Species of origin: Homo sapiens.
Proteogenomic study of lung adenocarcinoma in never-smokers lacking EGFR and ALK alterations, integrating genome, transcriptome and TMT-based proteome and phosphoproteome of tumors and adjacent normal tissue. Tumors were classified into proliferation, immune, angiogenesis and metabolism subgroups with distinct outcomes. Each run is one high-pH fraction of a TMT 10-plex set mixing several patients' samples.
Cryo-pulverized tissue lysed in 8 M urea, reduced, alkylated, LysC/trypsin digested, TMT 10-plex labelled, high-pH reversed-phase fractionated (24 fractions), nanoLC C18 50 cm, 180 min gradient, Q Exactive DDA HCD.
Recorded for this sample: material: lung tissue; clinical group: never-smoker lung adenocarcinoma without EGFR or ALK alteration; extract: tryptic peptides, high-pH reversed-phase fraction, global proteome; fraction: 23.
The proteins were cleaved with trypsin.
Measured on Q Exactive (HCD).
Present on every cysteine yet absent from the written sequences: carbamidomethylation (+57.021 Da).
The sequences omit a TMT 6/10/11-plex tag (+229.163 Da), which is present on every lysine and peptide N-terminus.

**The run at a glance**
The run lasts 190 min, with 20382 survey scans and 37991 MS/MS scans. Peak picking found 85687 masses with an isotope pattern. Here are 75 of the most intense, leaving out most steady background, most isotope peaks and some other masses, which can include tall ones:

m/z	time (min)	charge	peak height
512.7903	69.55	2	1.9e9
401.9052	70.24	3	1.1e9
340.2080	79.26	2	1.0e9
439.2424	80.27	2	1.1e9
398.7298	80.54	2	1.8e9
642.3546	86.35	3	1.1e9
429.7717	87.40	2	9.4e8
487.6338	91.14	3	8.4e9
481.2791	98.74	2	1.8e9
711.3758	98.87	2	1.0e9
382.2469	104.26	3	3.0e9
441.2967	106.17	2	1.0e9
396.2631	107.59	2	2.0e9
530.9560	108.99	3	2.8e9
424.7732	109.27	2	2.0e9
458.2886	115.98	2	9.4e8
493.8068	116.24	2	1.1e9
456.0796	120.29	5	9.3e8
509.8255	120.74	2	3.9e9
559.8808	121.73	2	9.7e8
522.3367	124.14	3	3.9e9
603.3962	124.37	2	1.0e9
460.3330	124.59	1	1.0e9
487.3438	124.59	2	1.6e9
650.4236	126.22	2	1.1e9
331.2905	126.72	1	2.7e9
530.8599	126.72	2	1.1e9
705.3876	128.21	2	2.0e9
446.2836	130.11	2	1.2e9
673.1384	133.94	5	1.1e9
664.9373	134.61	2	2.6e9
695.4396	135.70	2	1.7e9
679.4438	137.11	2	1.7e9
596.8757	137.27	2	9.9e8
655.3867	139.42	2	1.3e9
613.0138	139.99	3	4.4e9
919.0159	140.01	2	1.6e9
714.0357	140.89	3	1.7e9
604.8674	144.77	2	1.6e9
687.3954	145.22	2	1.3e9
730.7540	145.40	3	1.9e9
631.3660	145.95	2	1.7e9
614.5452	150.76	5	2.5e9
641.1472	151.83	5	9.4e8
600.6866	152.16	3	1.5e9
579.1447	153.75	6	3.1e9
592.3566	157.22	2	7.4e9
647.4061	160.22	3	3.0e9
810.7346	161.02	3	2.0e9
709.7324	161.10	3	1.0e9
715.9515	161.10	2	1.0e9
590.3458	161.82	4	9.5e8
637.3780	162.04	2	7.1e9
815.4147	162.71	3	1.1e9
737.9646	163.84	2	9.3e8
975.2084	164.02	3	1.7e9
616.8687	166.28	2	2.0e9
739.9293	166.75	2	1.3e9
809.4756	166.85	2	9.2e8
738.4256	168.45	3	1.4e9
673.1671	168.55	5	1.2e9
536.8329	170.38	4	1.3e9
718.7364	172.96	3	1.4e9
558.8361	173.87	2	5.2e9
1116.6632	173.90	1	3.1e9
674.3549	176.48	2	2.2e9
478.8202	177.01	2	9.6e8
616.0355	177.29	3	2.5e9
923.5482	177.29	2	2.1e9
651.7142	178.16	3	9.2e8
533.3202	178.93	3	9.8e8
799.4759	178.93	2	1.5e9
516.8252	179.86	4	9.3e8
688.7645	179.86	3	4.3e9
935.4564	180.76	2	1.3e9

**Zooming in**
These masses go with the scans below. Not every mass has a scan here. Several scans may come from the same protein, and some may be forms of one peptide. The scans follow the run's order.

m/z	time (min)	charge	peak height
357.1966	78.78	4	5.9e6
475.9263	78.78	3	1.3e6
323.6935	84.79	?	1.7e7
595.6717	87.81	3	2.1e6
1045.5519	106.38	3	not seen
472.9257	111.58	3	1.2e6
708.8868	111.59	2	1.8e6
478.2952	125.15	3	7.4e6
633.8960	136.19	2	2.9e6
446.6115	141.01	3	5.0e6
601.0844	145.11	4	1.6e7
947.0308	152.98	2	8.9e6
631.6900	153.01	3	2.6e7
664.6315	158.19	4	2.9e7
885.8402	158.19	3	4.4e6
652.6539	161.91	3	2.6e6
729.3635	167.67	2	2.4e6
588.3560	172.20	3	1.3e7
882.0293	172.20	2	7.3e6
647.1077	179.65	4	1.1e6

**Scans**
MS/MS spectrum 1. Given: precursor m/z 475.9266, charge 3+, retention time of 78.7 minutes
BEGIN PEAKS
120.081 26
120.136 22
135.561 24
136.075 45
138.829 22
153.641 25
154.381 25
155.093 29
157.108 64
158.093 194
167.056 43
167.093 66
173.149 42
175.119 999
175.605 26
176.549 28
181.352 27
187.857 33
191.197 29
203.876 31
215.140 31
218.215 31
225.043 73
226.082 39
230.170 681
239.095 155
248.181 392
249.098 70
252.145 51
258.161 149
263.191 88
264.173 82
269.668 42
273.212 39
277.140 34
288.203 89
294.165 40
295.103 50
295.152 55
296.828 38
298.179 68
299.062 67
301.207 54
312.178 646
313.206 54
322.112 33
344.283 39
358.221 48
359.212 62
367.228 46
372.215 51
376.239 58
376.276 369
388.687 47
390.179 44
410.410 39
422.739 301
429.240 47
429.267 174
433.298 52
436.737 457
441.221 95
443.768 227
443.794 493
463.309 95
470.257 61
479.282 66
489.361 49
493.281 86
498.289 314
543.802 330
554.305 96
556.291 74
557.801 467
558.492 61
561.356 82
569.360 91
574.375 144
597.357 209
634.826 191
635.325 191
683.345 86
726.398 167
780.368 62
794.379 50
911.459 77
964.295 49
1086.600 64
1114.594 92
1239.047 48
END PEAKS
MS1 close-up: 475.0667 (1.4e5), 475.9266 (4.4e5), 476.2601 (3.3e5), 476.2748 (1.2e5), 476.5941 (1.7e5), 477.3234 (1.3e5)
Proposed peptide: ERVEELEHR (confident, 99%)
Labelled peaks: {"157.108": "y1-H2O", "158.093": "y1-NH3", "175.119": "y1", "230.170": "whole tag", "258.161": "b2(2+)", "294.165": "y2-H2O", "295.152": "y2-NH3", "312.178": "y2", "359.212": "b1", "372.215": "b4(2+)", "436.737": "b5(2+)", "441.221": "y3", "493.281": "b6(2+)", "498.289": "b2-NH3", "554.305": "y4", "557.801": "b7(2+)", "597.357": "b3-NH3", "683.345": "y5", "726.398": "b4-NH3", "794.379": "y6-H2O", "911.459": "y7", "1086.600": "a7", "1114.594": "b7"}

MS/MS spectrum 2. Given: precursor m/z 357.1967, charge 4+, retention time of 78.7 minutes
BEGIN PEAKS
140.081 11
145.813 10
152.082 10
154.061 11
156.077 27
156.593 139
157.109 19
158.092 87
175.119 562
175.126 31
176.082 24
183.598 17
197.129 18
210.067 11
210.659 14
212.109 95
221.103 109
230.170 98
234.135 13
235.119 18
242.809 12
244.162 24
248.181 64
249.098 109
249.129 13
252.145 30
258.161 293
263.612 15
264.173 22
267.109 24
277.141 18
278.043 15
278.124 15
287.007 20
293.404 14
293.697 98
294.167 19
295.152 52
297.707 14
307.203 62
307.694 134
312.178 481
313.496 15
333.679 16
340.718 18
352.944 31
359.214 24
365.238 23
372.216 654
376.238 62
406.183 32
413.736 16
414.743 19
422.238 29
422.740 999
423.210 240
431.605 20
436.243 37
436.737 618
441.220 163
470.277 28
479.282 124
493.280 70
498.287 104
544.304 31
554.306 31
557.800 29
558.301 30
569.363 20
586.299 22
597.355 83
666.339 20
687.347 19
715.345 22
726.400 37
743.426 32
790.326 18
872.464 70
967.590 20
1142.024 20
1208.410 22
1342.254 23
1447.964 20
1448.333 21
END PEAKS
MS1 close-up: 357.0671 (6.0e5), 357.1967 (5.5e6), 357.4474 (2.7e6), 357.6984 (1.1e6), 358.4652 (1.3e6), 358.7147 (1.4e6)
Same neutral mass as scan 1, at another charge and at about the same time. The peaks in common include scan 1's b4(2+), b5(2+), b6(2+), b7(2+), y1, y2, y3 and y4.
Proposed peptide: ERVEELEHR (confident, 99%)
Labelled peaks: {"156.593": "y2(2+)", "157.109": "y1-H2O", "158.092": "y1-NH3", "175.119": "y1", "212.109": "y3-H2O(2+)", "230.170": "whole tag", "249.098": "int. EH-H2O", "258.161": "b2(2+)", "267.109": "int. EH", "294.167": "y2-H2O", "295.152": "y2-NH3", "307.694": "b3(2+)", "312.178": "y2", "352.944": "prec-NH3(4+)", "359.214": "b1", "372.216": "b4(2+)", "423.210": "y3-H2O", "436.737": "b5(2+)", "441.220": "y3", "493.280": "b6(2+)", "498.287": "b2-NH3", "554.306": "y4", "557.800": "b7(2+)", "558.301": "b7(2+) isotope", "597.355": "b3-NH3", "726.400": "b4-NH3", "743.426": "b4", "872.464": "b5"}

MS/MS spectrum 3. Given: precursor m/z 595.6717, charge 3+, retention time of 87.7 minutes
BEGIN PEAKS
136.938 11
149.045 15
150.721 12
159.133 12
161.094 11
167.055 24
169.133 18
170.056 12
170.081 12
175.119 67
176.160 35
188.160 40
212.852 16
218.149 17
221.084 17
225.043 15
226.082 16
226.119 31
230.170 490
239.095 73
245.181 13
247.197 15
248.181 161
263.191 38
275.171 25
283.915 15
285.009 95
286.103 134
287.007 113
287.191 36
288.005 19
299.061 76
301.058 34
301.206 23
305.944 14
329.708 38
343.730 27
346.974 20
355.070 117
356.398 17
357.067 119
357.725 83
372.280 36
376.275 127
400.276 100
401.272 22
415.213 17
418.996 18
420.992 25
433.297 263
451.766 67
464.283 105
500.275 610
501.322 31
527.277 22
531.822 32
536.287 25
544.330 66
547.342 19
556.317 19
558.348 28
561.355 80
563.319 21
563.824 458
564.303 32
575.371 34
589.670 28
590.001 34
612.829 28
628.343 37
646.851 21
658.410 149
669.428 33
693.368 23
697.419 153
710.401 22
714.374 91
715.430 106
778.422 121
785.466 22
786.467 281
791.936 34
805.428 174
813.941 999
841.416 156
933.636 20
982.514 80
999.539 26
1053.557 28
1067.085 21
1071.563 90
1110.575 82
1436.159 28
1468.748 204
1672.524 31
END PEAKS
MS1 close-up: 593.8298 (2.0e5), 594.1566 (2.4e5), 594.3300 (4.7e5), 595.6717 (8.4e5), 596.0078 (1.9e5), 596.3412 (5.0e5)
Proposed peptide: GLTGRP[Oxidation]GDAGPQGK (likely, 70%); anything else (unlikely, 30%)
Labelled peaks: {"226.119": "int. AGP", "230.170": "whole tag", "286.103": "int. P[Oxidation]GD", "287.191": "b1", "329.708": "y4(2+)", "357.725": "b5(2+)", "372.280": "a2", "376.275": "y1", "400.276": "b2", "433.297": "y2", "500.275": "b8(2+)", "501.322": "b3", "527.277": "b9-NH3(2+)", "536.287": "y9(2+)", "544.330": "y3-NH3", "558.348": "b4", "561.355": "y3", "564.303": "b10(2+)", "589.670": "prec-H2O(3+)", "590.001": "prec-NH3(3+)", "612.829": "b11(2+)", "658.410": "y4", "693.368": "y12(2+)", "697.419": "b5-NH3", "715.430": "y5", "786.467": "y6", "982.514": "b8-NH3", "999.539": "b8", "1053.557": "b9-NH3", "1071.563": "y9", "1110.575": "b10-NH3"}

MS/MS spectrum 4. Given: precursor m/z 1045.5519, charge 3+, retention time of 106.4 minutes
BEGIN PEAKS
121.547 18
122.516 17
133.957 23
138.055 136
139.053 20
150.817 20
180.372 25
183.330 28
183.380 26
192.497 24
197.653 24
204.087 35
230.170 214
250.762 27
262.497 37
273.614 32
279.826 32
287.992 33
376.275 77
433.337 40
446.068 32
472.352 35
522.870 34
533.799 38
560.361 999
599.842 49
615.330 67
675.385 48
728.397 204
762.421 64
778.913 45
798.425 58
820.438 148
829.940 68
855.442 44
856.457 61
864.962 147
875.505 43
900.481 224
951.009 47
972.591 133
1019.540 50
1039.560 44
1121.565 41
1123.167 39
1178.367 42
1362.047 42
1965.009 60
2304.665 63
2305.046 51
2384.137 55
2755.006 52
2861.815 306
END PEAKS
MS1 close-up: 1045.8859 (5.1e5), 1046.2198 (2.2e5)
Proposed peptide: QQEKPEGAETTAATTNGSLSDPSK (confident, 99%)
Labelled peaks: {"230.170": "whole tag", "376.275": "y1", "560.361": "y3", "599.842": "b6(2+)", "615.330": "b3", "675.385": "y4", "728.397": "b9(2+)", "762.421": "y5", "778.913": "b10(2+)", "820.438": "b11-H2O(2+)", "856.457": "b12-NH3(2+)", "864.962": "b12(2+)", "875.505": "y6", "900.481": "b13(2+)", "951.009": "b14(2+)", "972.591": "b4", "1039.560": "prec-H2O(3+)", "1121.565": "b18-H2O(2+)"}

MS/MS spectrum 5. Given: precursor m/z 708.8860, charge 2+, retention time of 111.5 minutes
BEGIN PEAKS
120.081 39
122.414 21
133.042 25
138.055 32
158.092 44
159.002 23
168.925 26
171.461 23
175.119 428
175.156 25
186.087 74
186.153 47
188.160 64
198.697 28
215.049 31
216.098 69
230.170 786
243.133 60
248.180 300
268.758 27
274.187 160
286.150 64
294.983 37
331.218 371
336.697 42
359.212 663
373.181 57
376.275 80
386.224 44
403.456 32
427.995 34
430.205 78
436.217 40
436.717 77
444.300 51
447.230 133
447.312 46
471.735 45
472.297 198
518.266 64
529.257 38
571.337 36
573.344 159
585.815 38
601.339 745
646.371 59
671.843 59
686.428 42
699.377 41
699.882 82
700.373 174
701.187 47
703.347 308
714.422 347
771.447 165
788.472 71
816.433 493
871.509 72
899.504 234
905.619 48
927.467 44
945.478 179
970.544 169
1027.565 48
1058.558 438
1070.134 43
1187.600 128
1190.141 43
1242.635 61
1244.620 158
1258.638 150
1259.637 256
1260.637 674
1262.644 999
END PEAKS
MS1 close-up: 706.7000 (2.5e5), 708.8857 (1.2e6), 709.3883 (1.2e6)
Proposed peptide: ELEIGQAGSQR (confident, 99%)
Labelled peaks: {"158.092": "y1-NH3", "175.119": "y1", "186.087": "int. GQ", "216.098": "int. SQ", "230.170": "whole tag", "243.133": "int. LE", "286.150": "y2-NH3", "331.218": "a1", "359.212": "b1", "373.181": "y3-NH3", "430.205": "y4-NH3", "444.300": "a2", "447.230": "y4", "472.297": "b2", "518.266": "y5", "573.344": "a3", "601.339": "b3", "686.428": "a4", "699.882": "prec-H2O(2+)", "700.373": "prec-NH3(2+)", "703.347": "y7", "714.422": "b4", "771.447": "b5", "816.433": "y8", "871.509": "a6", "899.504": "b6", "927.467": "y9-H2O", "945.478": "y9", "970.544": "b7", "1027.565": "b8", "1058.558": "y10"}

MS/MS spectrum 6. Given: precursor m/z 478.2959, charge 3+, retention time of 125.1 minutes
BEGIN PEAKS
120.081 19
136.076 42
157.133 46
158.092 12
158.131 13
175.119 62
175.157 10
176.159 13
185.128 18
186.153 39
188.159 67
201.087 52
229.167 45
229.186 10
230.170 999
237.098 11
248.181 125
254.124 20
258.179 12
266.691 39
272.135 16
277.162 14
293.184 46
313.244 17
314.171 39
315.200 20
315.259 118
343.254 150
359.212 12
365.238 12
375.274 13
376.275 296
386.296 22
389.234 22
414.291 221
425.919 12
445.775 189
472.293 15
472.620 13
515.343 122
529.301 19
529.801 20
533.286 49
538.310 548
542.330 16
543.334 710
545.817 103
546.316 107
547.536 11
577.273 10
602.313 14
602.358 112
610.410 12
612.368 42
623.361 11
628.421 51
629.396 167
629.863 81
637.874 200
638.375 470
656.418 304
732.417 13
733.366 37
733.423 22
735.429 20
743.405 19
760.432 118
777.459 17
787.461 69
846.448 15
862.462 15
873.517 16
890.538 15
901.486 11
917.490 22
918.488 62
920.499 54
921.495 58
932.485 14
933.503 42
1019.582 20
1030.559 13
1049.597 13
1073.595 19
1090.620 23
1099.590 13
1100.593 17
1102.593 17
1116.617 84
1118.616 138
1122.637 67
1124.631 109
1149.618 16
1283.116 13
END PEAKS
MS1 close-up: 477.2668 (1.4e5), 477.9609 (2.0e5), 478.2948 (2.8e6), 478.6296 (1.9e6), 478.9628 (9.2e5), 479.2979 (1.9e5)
Proposed peptide: LAEIMNRK (confident, 99%)
Labelled peaks: {"230.170": "whole tag", "258.179": "y2-NH3(2+)", "266.691": "y2(2+)", "314.171": "int. AEI", "315.200": "y3-NH3(2+)", "315.259": "a1", "343.254": "b1", "376.275": "y1", "386.296": "a2", "389.234": "y4(2+)", "414.291": "b2", "445.775": "y5(2+)", "472.293": "prec-H2O(3+)", "472.620": "prec-NH3(3+)", "515.343": "a3", "529.301": "b7(2+)", "529.801": "b7(2+) isotope", "543.334": "b3", "545.817": "y7(2+)", "546.316": "y7(2+) isotope", "628.421": "a4", "629.396": "y3-NH3", "656.418": "b4", "760.432": "y4-NH3", "777.459": "y4", "787.461": "b5", "873.517": "y5-NH3", "890.538": "y5", "1019.582": "y6", "1073.595": "y7-NH3", "1090.620": "y7"}

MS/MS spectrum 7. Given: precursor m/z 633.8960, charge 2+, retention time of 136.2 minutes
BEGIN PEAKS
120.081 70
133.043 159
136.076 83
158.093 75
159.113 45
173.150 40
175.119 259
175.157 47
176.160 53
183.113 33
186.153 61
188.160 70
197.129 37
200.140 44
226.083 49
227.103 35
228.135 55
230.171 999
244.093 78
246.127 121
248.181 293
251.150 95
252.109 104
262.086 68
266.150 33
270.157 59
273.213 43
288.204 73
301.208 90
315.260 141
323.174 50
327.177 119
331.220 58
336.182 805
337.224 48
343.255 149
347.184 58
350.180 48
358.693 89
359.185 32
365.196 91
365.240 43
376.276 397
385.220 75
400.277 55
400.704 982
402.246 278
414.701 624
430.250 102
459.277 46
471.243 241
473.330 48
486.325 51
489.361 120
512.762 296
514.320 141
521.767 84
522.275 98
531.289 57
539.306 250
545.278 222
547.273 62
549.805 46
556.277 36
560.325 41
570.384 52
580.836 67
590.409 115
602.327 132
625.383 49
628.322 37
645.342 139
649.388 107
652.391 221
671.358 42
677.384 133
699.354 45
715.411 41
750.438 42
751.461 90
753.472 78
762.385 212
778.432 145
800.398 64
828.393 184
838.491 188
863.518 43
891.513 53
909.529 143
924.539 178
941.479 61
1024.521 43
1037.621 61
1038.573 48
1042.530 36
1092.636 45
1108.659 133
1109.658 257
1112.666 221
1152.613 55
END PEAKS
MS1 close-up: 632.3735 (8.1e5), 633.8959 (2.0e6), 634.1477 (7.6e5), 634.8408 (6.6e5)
Proposed peptide: LGNYTLK (probable, 90%)
Labelled peaks: {"136.076": "Y immonium", "230.171": "whole tag", "315.260": "a1", "343.255": "b1", "376.276": "y1", "400.277": "b2", "486.325": "a3", "489.361": "y2", "514.320": "b3", "590.409": "y3", "625.383": "prec-NH3(2+)", "649.388": "a4", "677.384": "b4", "750.438": "a5", "753.472": "y4", "778.432": "b5", "863.518": "a6", "891.513": "b6", "924.539": "y6"}

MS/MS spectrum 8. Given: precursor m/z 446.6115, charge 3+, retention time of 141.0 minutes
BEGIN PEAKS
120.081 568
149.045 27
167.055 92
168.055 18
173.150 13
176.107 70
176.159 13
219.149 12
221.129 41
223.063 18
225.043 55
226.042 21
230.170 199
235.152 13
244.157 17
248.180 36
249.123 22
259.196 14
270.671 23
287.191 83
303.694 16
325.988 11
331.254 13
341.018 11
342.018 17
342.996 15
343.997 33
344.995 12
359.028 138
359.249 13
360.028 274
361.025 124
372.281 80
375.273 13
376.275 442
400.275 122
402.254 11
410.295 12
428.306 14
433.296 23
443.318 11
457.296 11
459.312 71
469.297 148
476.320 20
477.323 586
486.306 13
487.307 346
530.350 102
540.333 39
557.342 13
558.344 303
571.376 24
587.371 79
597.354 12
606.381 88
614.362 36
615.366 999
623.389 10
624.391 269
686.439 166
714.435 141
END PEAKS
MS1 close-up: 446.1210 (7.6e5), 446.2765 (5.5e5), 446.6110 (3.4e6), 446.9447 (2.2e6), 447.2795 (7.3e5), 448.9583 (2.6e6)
Proposed peptide: GLSAGVFTK (confident, 99%)
Labelled peaks: {"120.081": "F immonium", "221.129": "int. FT-CO", "230.170": "whole tag", "249.123": "int. FT", "259.196": "a1", "287.191": "b1", "303.694": "y3-H2O(2+)", "359.249": "y1-NH3", "372.281": "a2", "376.275": "y1", "400.275": "b2", "459.312": "a3", "469.297": "b3-H2O", "477.323": "y2", "487.307": "b3", "530.350": "a4", "540.333": "b4-H2O", "558.344": "b4", "587.371": "a5", "597.354": "b5-H2O", "606.381": "y3-H2O", "615.366": "b5", "624.391": "y3", "686.439": "a6", "714.435": "b6"}

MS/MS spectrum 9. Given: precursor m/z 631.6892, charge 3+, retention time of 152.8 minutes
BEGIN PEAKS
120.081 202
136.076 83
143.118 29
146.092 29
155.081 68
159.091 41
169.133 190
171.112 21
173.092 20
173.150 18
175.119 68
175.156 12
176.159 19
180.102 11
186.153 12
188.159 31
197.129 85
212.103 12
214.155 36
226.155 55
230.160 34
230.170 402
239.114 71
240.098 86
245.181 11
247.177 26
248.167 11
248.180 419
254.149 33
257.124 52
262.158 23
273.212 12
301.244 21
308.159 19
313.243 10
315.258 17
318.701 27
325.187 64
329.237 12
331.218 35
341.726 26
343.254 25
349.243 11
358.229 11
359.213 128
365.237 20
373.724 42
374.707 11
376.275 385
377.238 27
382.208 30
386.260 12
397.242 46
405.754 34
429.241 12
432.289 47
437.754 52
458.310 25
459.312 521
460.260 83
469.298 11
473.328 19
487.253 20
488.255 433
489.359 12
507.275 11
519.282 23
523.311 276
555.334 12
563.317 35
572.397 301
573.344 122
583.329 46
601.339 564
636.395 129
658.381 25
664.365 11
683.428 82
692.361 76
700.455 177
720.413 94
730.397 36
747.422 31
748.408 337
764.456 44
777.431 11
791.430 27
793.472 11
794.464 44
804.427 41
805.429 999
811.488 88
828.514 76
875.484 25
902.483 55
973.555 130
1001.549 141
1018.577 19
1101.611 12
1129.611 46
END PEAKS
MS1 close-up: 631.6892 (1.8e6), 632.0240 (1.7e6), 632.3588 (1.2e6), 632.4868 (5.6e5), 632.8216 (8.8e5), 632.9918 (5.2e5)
Proposed peptide: EEIFGPVQQIM[Oxidation]K (confident, 99%)
Labelled peaks: {"120.081": "F immonium", "155.081": "int. GP", "169.133": "int. PV-CO", "197.129": "int. PV", "230.160": "y2-CH4SO(2+)", "230.170": "whole tag", "254.149": "int. GPV", "257.124": "int. QQ", "262.158": "y2(2+)", "318.701": "y3(2+)", "325.187": "int. PVQ", "331.218": "a1", "359.213": "b1", "376.275": "y1", "382.208": "int. GPVQ", "459.312": "y2-CH4SO", "460.260": "a2", "488.255": "b2", "523.311": "y2", "572.397": "y3-CH4SO", "573.344": "a3", "583.329": "b3-H2O", "601.339": "b3", "636.395": "y3", "700.455": "y4-CH4SO", "720.413": "a4", "730.397": "b4-H2O", "747.422": "y4-NH3", "748.408": "b4", "764.456": "y4", "777.431": "a5", "805.429": "b5", "828.514": "y5-CH4SO", "875.484": "y5-NH3", "902.483": "b6", "973.555": "a7", "1001.549": "b7", "1101.611": "a8", "1129.611": "b8"}

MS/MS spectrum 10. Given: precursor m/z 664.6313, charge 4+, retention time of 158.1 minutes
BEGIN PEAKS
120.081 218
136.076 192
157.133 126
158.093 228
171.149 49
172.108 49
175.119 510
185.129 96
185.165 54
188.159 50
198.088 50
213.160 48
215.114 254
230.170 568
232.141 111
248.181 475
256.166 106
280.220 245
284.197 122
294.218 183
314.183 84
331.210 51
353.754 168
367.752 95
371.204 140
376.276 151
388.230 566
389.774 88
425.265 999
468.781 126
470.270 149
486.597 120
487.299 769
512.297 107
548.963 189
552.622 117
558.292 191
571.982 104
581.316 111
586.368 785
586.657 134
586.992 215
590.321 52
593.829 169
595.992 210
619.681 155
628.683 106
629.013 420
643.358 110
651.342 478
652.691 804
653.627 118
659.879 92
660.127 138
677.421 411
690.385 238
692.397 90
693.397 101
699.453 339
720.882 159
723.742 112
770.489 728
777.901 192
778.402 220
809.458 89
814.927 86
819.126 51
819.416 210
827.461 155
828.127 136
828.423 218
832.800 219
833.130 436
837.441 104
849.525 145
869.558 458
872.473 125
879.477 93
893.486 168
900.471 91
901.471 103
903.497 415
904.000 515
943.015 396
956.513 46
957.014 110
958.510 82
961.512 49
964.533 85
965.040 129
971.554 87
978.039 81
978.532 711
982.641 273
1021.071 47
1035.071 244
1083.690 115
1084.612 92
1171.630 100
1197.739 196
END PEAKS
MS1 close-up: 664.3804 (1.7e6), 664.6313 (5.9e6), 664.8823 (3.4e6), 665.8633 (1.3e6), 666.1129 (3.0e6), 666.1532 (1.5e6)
Proposed peptide: KFDSSYDRNTLVAIVVGVGR via the M+1 peak (confident, 99%)
Labelled peaks: {"120.081": "F immonium", "136.076": "Y immonium", "157.133": "int. AI-CO", "158.093": "y1-NH3", "175.119": "y1", "185.129": "int. AI", "185.165": "int. LV-CO", "213.160": "int. LV", "215.114": "y2-NH3", "230.170": "whole tag", "232.141": "y2", "256.166": "int. VVG", "284.197": "int. LVA", "294.218": "b1(2+)", "314.183": "y3-NH3", "331.210": "y3", "367.752": "b2(2+)", "371.204": "y4-NH3", "388.230": "y4", "425.265": "b3(2+)", "468.781": "b4(2+)", "470.270": "y5-NH3", "486.597": "b8(3+)", "487.299": "y5", "512.297": "b5(2+)", "558.292": "b10(3+)", "586.368": "y6", "593.829": "b6(2+)", "595.992": "b11(3+)", "629.013": "b12(3+)", "651.342": "b7(2+)", "652.691": "b13(3+)", "659.879": "prec-H2O(4+)", "660.127": "prec-NH3(4+)", "677.421": "y13(2+)", "690.385": "b14(3+)", "699.453": "y7", "720.882": "b8-NH3(2+)", "770.489": "y8", "777.901": "b9-NH3(2+)", "778.402": "b9-NH3(2+) isotope", "827.461": "b19(3+)", "828.423": "b10-NH3(2+)", "849.525": "b3", "869.558": "y9", "893.486": "b11(2+)", "903.497": "y17(2+)", "904.000": "y17(2+) isotope", "943.015": "b12(2+)", "978.532": "b13(2+)", "982.641": "y10", "1035.071": "b14(2+)", "1083.690": "y11", "1084.612": "b15(2+)", "1197.739": "y12"}

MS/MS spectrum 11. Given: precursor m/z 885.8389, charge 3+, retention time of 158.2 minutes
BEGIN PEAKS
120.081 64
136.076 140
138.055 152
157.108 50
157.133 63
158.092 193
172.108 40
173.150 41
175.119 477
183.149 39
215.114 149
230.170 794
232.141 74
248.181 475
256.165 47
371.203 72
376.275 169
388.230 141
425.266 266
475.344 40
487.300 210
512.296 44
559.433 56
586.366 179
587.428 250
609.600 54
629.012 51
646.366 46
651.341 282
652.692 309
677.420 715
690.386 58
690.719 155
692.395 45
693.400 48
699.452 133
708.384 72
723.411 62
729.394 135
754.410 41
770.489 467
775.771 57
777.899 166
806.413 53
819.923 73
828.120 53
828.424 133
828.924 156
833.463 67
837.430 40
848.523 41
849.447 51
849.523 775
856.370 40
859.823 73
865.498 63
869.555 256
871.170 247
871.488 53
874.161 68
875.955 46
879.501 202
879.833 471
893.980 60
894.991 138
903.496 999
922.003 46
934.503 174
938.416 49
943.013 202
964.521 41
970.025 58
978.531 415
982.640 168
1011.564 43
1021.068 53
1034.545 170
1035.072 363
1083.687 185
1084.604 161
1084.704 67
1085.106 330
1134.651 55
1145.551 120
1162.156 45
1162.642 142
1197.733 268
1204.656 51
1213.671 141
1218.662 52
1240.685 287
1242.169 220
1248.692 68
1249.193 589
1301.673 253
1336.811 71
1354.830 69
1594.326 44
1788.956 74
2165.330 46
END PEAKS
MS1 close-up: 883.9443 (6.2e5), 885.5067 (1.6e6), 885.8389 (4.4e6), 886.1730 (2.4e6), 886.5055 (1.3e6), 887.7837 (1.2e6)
Proposed peptide: KFDSSYDRNTLVAIVVGVGR via the M+1 peak (confident, 99%)
Labelled peaks: {"120.081": "F immonium", "136.076": "Y immonium", "157.108": "y1-H2O", "158.092": "y1-NH3", "175.119": "y1", "215.114": "y2-NH3", "230.170": "whole tag", "232.141": "y2", "256.165": "int. VVG", "371.203": "y4-NH3", "388.230": "y4", "425.266": "b3(2+)", "487.300": "y5", "512.296": "b5(2+)", "559.433": "a1", "586.366": "y6", "587.428": "b1", "651.341": "b7(2+)", "677.420": "y13(2+)", "699.452": "y7", "729.394": "b8(2+)", "770.489": "y8", "777.899": "b9-NH3(2+)", "828.424": "b10-NH3(2+)", "828.924": "b10-NH3(2+) isotope", "849.523": "b3", "869.555": "y9", "879.501": "prec-H2O(3+)", "879.833": "prec-NH3(3+)", "894.991": "y17-NH3(2+)", "903.496": "y17(2+)", "934.503": "b12-NH3(2+)", "943.013": "b12(2+)", "970.025": "b13-NH3(2+)", "978.531": "b13(2+)", "982.640": "y10", "1034.545": "y19(2+)", "1035.072": "b14(2+)", "1083.687": "y11", "1084.604": "b15(2+)", "1085.106": "b15(2+) isotope", "1197.733": "y12", "1301.673": "b7", "1336.811": "y13-NH3", "1788.956": "y17-NH3"}

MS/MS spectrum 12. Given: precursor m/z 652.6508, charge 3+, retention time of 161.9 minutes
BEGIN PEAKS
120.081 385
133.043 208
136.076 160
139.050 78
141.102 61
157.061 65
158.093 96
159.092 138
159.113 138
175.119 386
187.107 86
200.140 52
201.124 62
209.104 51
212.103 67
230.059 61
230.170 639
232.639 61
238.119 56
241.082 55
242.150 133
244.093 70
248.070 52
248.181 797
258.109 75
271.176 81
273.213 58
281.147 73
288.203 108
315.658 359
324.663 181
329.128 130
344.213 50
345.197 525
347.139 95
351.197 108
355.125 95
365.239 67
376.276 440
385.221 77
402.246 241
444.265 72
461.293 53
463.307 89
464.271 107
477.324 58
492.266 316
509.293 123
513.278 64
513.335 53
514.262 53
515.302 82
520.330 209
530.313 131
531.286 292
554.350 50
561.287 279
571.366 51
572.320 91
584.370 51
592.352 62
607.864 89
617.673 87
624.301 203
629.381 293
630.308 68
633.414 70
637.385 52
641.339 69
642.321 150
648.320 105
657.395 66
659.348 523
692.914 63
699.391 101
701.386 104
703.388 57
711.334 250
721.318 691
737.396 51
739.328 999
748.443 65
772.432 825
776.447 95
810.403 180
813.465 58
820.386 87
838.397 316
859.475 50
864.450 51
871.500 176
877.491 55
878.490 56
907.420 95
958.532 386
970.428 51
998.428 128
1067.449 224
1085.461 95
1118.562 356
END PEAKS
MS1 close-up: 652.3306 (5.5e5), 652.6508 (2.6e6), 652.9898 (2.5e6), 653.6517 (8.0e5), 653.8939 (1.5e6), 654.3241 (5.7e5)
Proposed peptide: DFCSVCSVLQENLR (probable, 90%)
Labelled peaks: {"120.081": "F immonium", "133.043": "C(cam) immonium", "158.093": "y1-NH3", "159.113": "int. SV-CO", "175.119": "y1", "187.107": "int. SV", "230.059": "int. CS-H2O", "230.170": "whole tag", "242.150": "int. LQ", "244.093": "int. EN", "248.070": "int. CS", "258.109": "int. QE", "271.176": "y2-NH3", "288.203": "y2", "329.128": "int. CSV-H2O", "345.197": "b1", "347.139": "int. CSV", "385.221": "y3-NH3", "402.246": "y3", "464.271": "a2", "492.266": "b2", "513.278": "y4-H2O", "514.262": "y4-NH3", "531.286": "y4", "624.301": "a3", "641.339": "y5-H2O", "642.321": "y5-NH3", "659.348": "y5", "711.334": "a4", "721.318": "b4-H2O", "739.328": "b4", "772.432": "y6", "810.403": "a5", "820.386": "b5-H2O", "838.397": "b5", "871.500": "y7", "958.532": "y8", "970.428": "a6", "998.428": "b6", "1067.449": "b7-H2O", "1085.461": "b7", "1118.562": "y9"}

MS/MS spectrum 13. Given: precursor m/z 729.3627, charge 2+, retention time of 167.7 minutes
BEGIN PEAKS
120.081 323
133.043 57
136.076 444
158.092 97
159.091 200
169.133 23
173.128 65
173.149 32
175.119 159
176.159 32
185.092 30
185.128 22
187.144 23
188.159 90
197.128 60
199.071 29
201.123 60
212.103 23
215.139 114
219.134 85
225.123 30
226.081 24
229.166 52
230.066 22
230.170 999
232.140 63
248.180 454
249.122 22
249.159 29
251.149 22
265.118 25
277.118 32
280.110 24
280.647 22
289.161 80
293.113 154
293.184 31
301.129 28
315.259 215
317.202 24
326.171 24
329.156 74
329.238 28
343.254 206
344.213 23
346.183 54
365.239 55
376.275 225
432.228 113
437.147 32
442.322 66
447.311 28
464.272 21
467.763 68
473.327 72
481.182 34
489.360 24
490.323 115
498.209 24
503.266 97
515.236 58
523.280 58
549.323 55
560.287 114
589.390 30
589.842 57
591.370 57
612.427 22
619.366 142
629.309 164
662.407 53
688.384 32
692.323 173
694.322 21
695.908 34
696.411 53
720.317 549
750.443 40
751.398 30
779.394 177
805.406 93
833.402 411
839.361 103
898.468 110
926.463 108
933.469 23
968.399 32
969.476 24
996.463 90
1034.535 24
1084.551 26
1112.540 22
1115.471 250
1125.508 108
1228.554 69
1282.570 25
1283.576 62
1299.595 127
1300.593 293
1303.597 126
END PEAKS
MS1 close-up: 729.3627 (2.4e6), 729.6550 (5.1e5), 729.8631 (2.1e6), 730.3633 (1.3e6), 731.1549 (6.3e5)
Proposed peptide: IFECFWNGR (confident, 99%)
Labelled peaks: {"120.081": "F immonium", "133.043": "C(cam) immonium", "158.092": "y1-NH3", "159.091": "W immonium", "175.119": "y1", "230.170": "whole tag", "232.140": "y2", "315.259": "a1", "329.156": "y3-NH3", "343.254": "b1", "346.183": "y3", "437.147": "int. FEC", "490.323": "b2", "515.236": "y4-NH3", "591.370": "a3", "619.366": "b3", "751.398": "a4", "779.394": "b4", "839.361": "y6", "898.468": "a5", "926.463": "b5", "968.399": "y7", "1084.551": "a6", "1112.540": "b6", "1115.471": "y8"}

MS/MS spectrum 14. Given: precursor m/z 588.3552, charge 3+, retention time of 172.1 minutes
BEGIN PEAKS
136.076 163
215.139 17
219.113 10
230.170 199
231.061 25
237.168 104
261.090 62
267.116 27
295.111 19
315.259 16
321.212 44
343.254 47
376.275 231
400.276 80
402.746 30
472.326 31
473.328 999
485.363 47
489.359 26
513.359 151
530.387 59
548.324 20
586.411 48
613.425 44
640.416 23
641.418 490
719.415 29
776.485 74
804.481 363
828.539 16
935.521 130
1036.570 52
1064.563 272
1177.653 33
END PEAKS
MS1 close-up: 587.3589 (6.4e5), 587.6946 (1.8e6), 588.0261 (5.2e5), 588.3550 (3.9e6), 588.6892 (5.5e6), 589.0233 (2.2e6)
Proposed peptide: LGLQYMELIPK (confident, 99%)
Labelled peaks: {"136.076": "Y immonium", "230.170": "whole tag", "237.168": "y2(2+)", "261.090": "int. ME", "267.116": "int. YM-CO", "295.111": "int. YM", "315.259": "a1", "343.254": "b1", "376.275": "y1", "400.276": "b2", "473.328": "y2", "485.363": "a3", "513.359": "b3", "586.411": "y3", "613.425": "a4", "641.418": "b4", "776.485": "a5", "804.481": "b5", "828.539": "y5", "935.521": "b6", "1036.570": "a7", "1064.563": "b7", "1177.653": "b8"}

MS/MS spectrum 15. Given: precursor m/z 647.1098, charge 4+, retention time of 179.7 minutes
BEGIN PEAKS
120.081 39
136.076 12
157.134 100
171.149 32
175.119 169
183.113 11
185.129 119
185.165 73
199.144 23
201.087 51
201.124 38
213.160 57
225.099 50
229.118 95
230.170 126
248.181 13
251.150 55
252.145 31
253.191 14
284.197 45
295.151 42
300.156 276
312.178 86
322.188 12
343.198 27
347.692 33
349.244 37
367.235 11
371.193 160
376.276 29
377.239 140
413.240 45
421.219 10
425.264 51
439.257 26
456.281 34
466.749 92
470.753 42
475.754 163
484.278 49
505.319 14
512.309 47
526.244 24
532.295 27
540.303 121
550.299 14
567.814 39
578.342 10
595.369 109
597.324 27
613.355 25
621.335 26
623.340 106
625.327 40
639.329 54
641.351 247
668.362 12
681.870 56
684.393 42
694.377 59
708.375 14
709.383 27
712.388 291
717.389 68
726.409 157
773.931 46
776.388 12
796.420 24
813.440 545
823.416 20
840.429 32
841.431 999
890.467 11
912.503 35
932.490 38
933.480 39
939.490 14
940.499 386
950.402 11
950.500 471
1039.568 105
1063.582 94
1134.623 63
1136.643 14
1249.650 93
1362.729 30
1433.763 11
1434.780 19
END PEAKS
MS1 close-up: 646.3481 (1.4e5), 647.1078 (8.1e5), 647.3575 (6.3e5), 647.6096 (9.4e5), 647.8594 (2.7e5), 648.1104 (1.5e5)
Proposed peptide: FYTAEVVLALDAIHSMGLIHR (confident, 99%)
Labelled peaks: {"120.081": "F immonium", "136.076": "Y immonium", "157.134": "int. LA-CO", "171.149": "int. VV-CO", "175.119": "y1", "185.129": "int. LA", "185.165": "int. VL-CO", "199.144": "int. VV", "201.087": "int. AE", "201.124": "int. EV-CO", "213.160": "int. VL", "225.099": "int. HS", "229.118": "int. EV", "230.170": "whole tag", "251.150": "int. IH", "284.197": "int. VLA", "295.151": "y2-NH3", "300.156": "int. AEV", "312.178": "y2", "322.188": "int. AIH", "349.244": "a1", "371.193": "int. ALDA", "377.239": "b1", "413.240": "int. LALD", "425.264": "y3", "466.749": "y8-H2O(2+)", "475.754": "y8(2+)", "512.309": "a2", "532.295": "y9(2+)", "540.303": "b2", "567.814": "y10(2+)", "578.342": "y5-NH3", "595.369": "y5", "613.355": "a3", "623.340": "b3-H2O", "625.327": "y11(2+)", "641.351": "b3", "681.870": "y12(2+)", "684.393": "a4", "694.377": "b4-H2O", "709.383": "y6-NH3", "712.388": "b4", "717.389": "y13(2+)", "726.409": "y6", "773.931": "y14(2+)", "796.420": "y7-NH3", "813.440": "y7", "823.416": "b5-H2O", "841.431": "b5", "912.503": "a6", "932.490": "y8-H2O", "933.480": "y8-NH3", "940.499": "b6", "950.500": "y8", "1039.568": "b7", "1063.582": "y9", "1134.623": "y10", "1249.650": "y11", "1362.729": "y12", "1433.763": "y13"}

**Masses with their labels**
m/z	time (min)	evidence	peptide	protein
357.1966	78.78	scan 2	ERVEELEHR	GOLGA2
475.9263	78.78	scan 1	ERVEELEHR	GOLGA2
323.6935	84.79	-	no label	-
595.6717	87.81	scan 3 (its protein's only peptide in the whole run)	GLTGRP[Oxidation]GDAGPQGK (uncertain)	COL2A1, if the peptide is right (rests on one peptide)
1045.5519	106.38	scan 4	QQEKPEGAETTAATTNGSLSDPSK	LMCD1
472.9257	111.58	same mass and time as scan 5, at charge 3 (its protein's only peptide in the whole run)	ELEIGQAGSQR	NCAPD2 (rests on one peptide)
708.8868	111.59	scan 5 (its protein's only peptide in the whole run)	ELEIGQAGSQR	NCAPD2 (rests on one peptide)
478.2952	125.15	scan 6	LAEIMNRK	ROCK2 (or a close relative)
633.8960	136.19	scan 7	LGNYTLK	SMCHD1
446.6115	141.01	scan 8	GLSAGVFTK	ALDH1A1
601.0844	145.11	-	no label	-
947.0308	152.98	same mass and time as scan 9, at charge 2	EEIFGPVQQIM[Oxidation]K	ALDH1A1
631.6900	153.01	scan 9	EEIFGPVQQIM[Oxidation]K	ALDH1A1
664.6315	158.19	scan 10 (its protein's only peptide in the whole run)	KFDSSYDRNTLVAIVVGVGR via the M+1 peak	FKBP10 (rests on one peptide)
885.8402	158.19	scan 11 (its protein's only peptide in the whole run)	KFDSSYDRNTLVAIVVGVGR via the M+1 peak	FKBP10 (rests on one peptide)
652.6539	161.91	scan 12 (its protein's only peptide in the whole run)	DFCSVCSVLQENLR	RNF34 (rests on one peptide)
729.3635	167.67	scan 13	IFECFWNGR	SMCHD1
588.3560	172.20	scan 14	LGLQYMELIPK	LMCD1
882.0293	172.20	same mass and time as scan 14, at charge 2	LGLQYMELIPK	LMCD1
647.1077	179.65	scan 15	FYTAEVVLALDAIHSMGLIHR	ROCK2

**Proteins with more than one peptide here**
- Scans 4 and 14: 2 peptides of LIM and cysteine-rich domains protein 1 (LMCD1, Q9NZU5). These scans cover residues 129-139 and 214-237 of its 365 residues.
- Scans 6 and 15: 2 peptides of Rho-associated protein kinase 2 (ROCK2, O75116). These scans cover residues 193-213 and 1038-1045 of its 1388 residues. 1 of the peptides could also come from a close relative.
- Scans 7 and 13: 2 peptides of Structural maintenance of chromosomes flexible hinge domain-containing protein 1 (SMCHD1, A6NHR9). These scans cover residues 471-479 and 785-791 of its 2005 residues.
- Scans 8 and 9: 2 peptides of Aldehyde dehydrogenase 1A1 (ALDH1A1, P00352). These scans cover residues 399-410 and 427-435 of its 501 residues.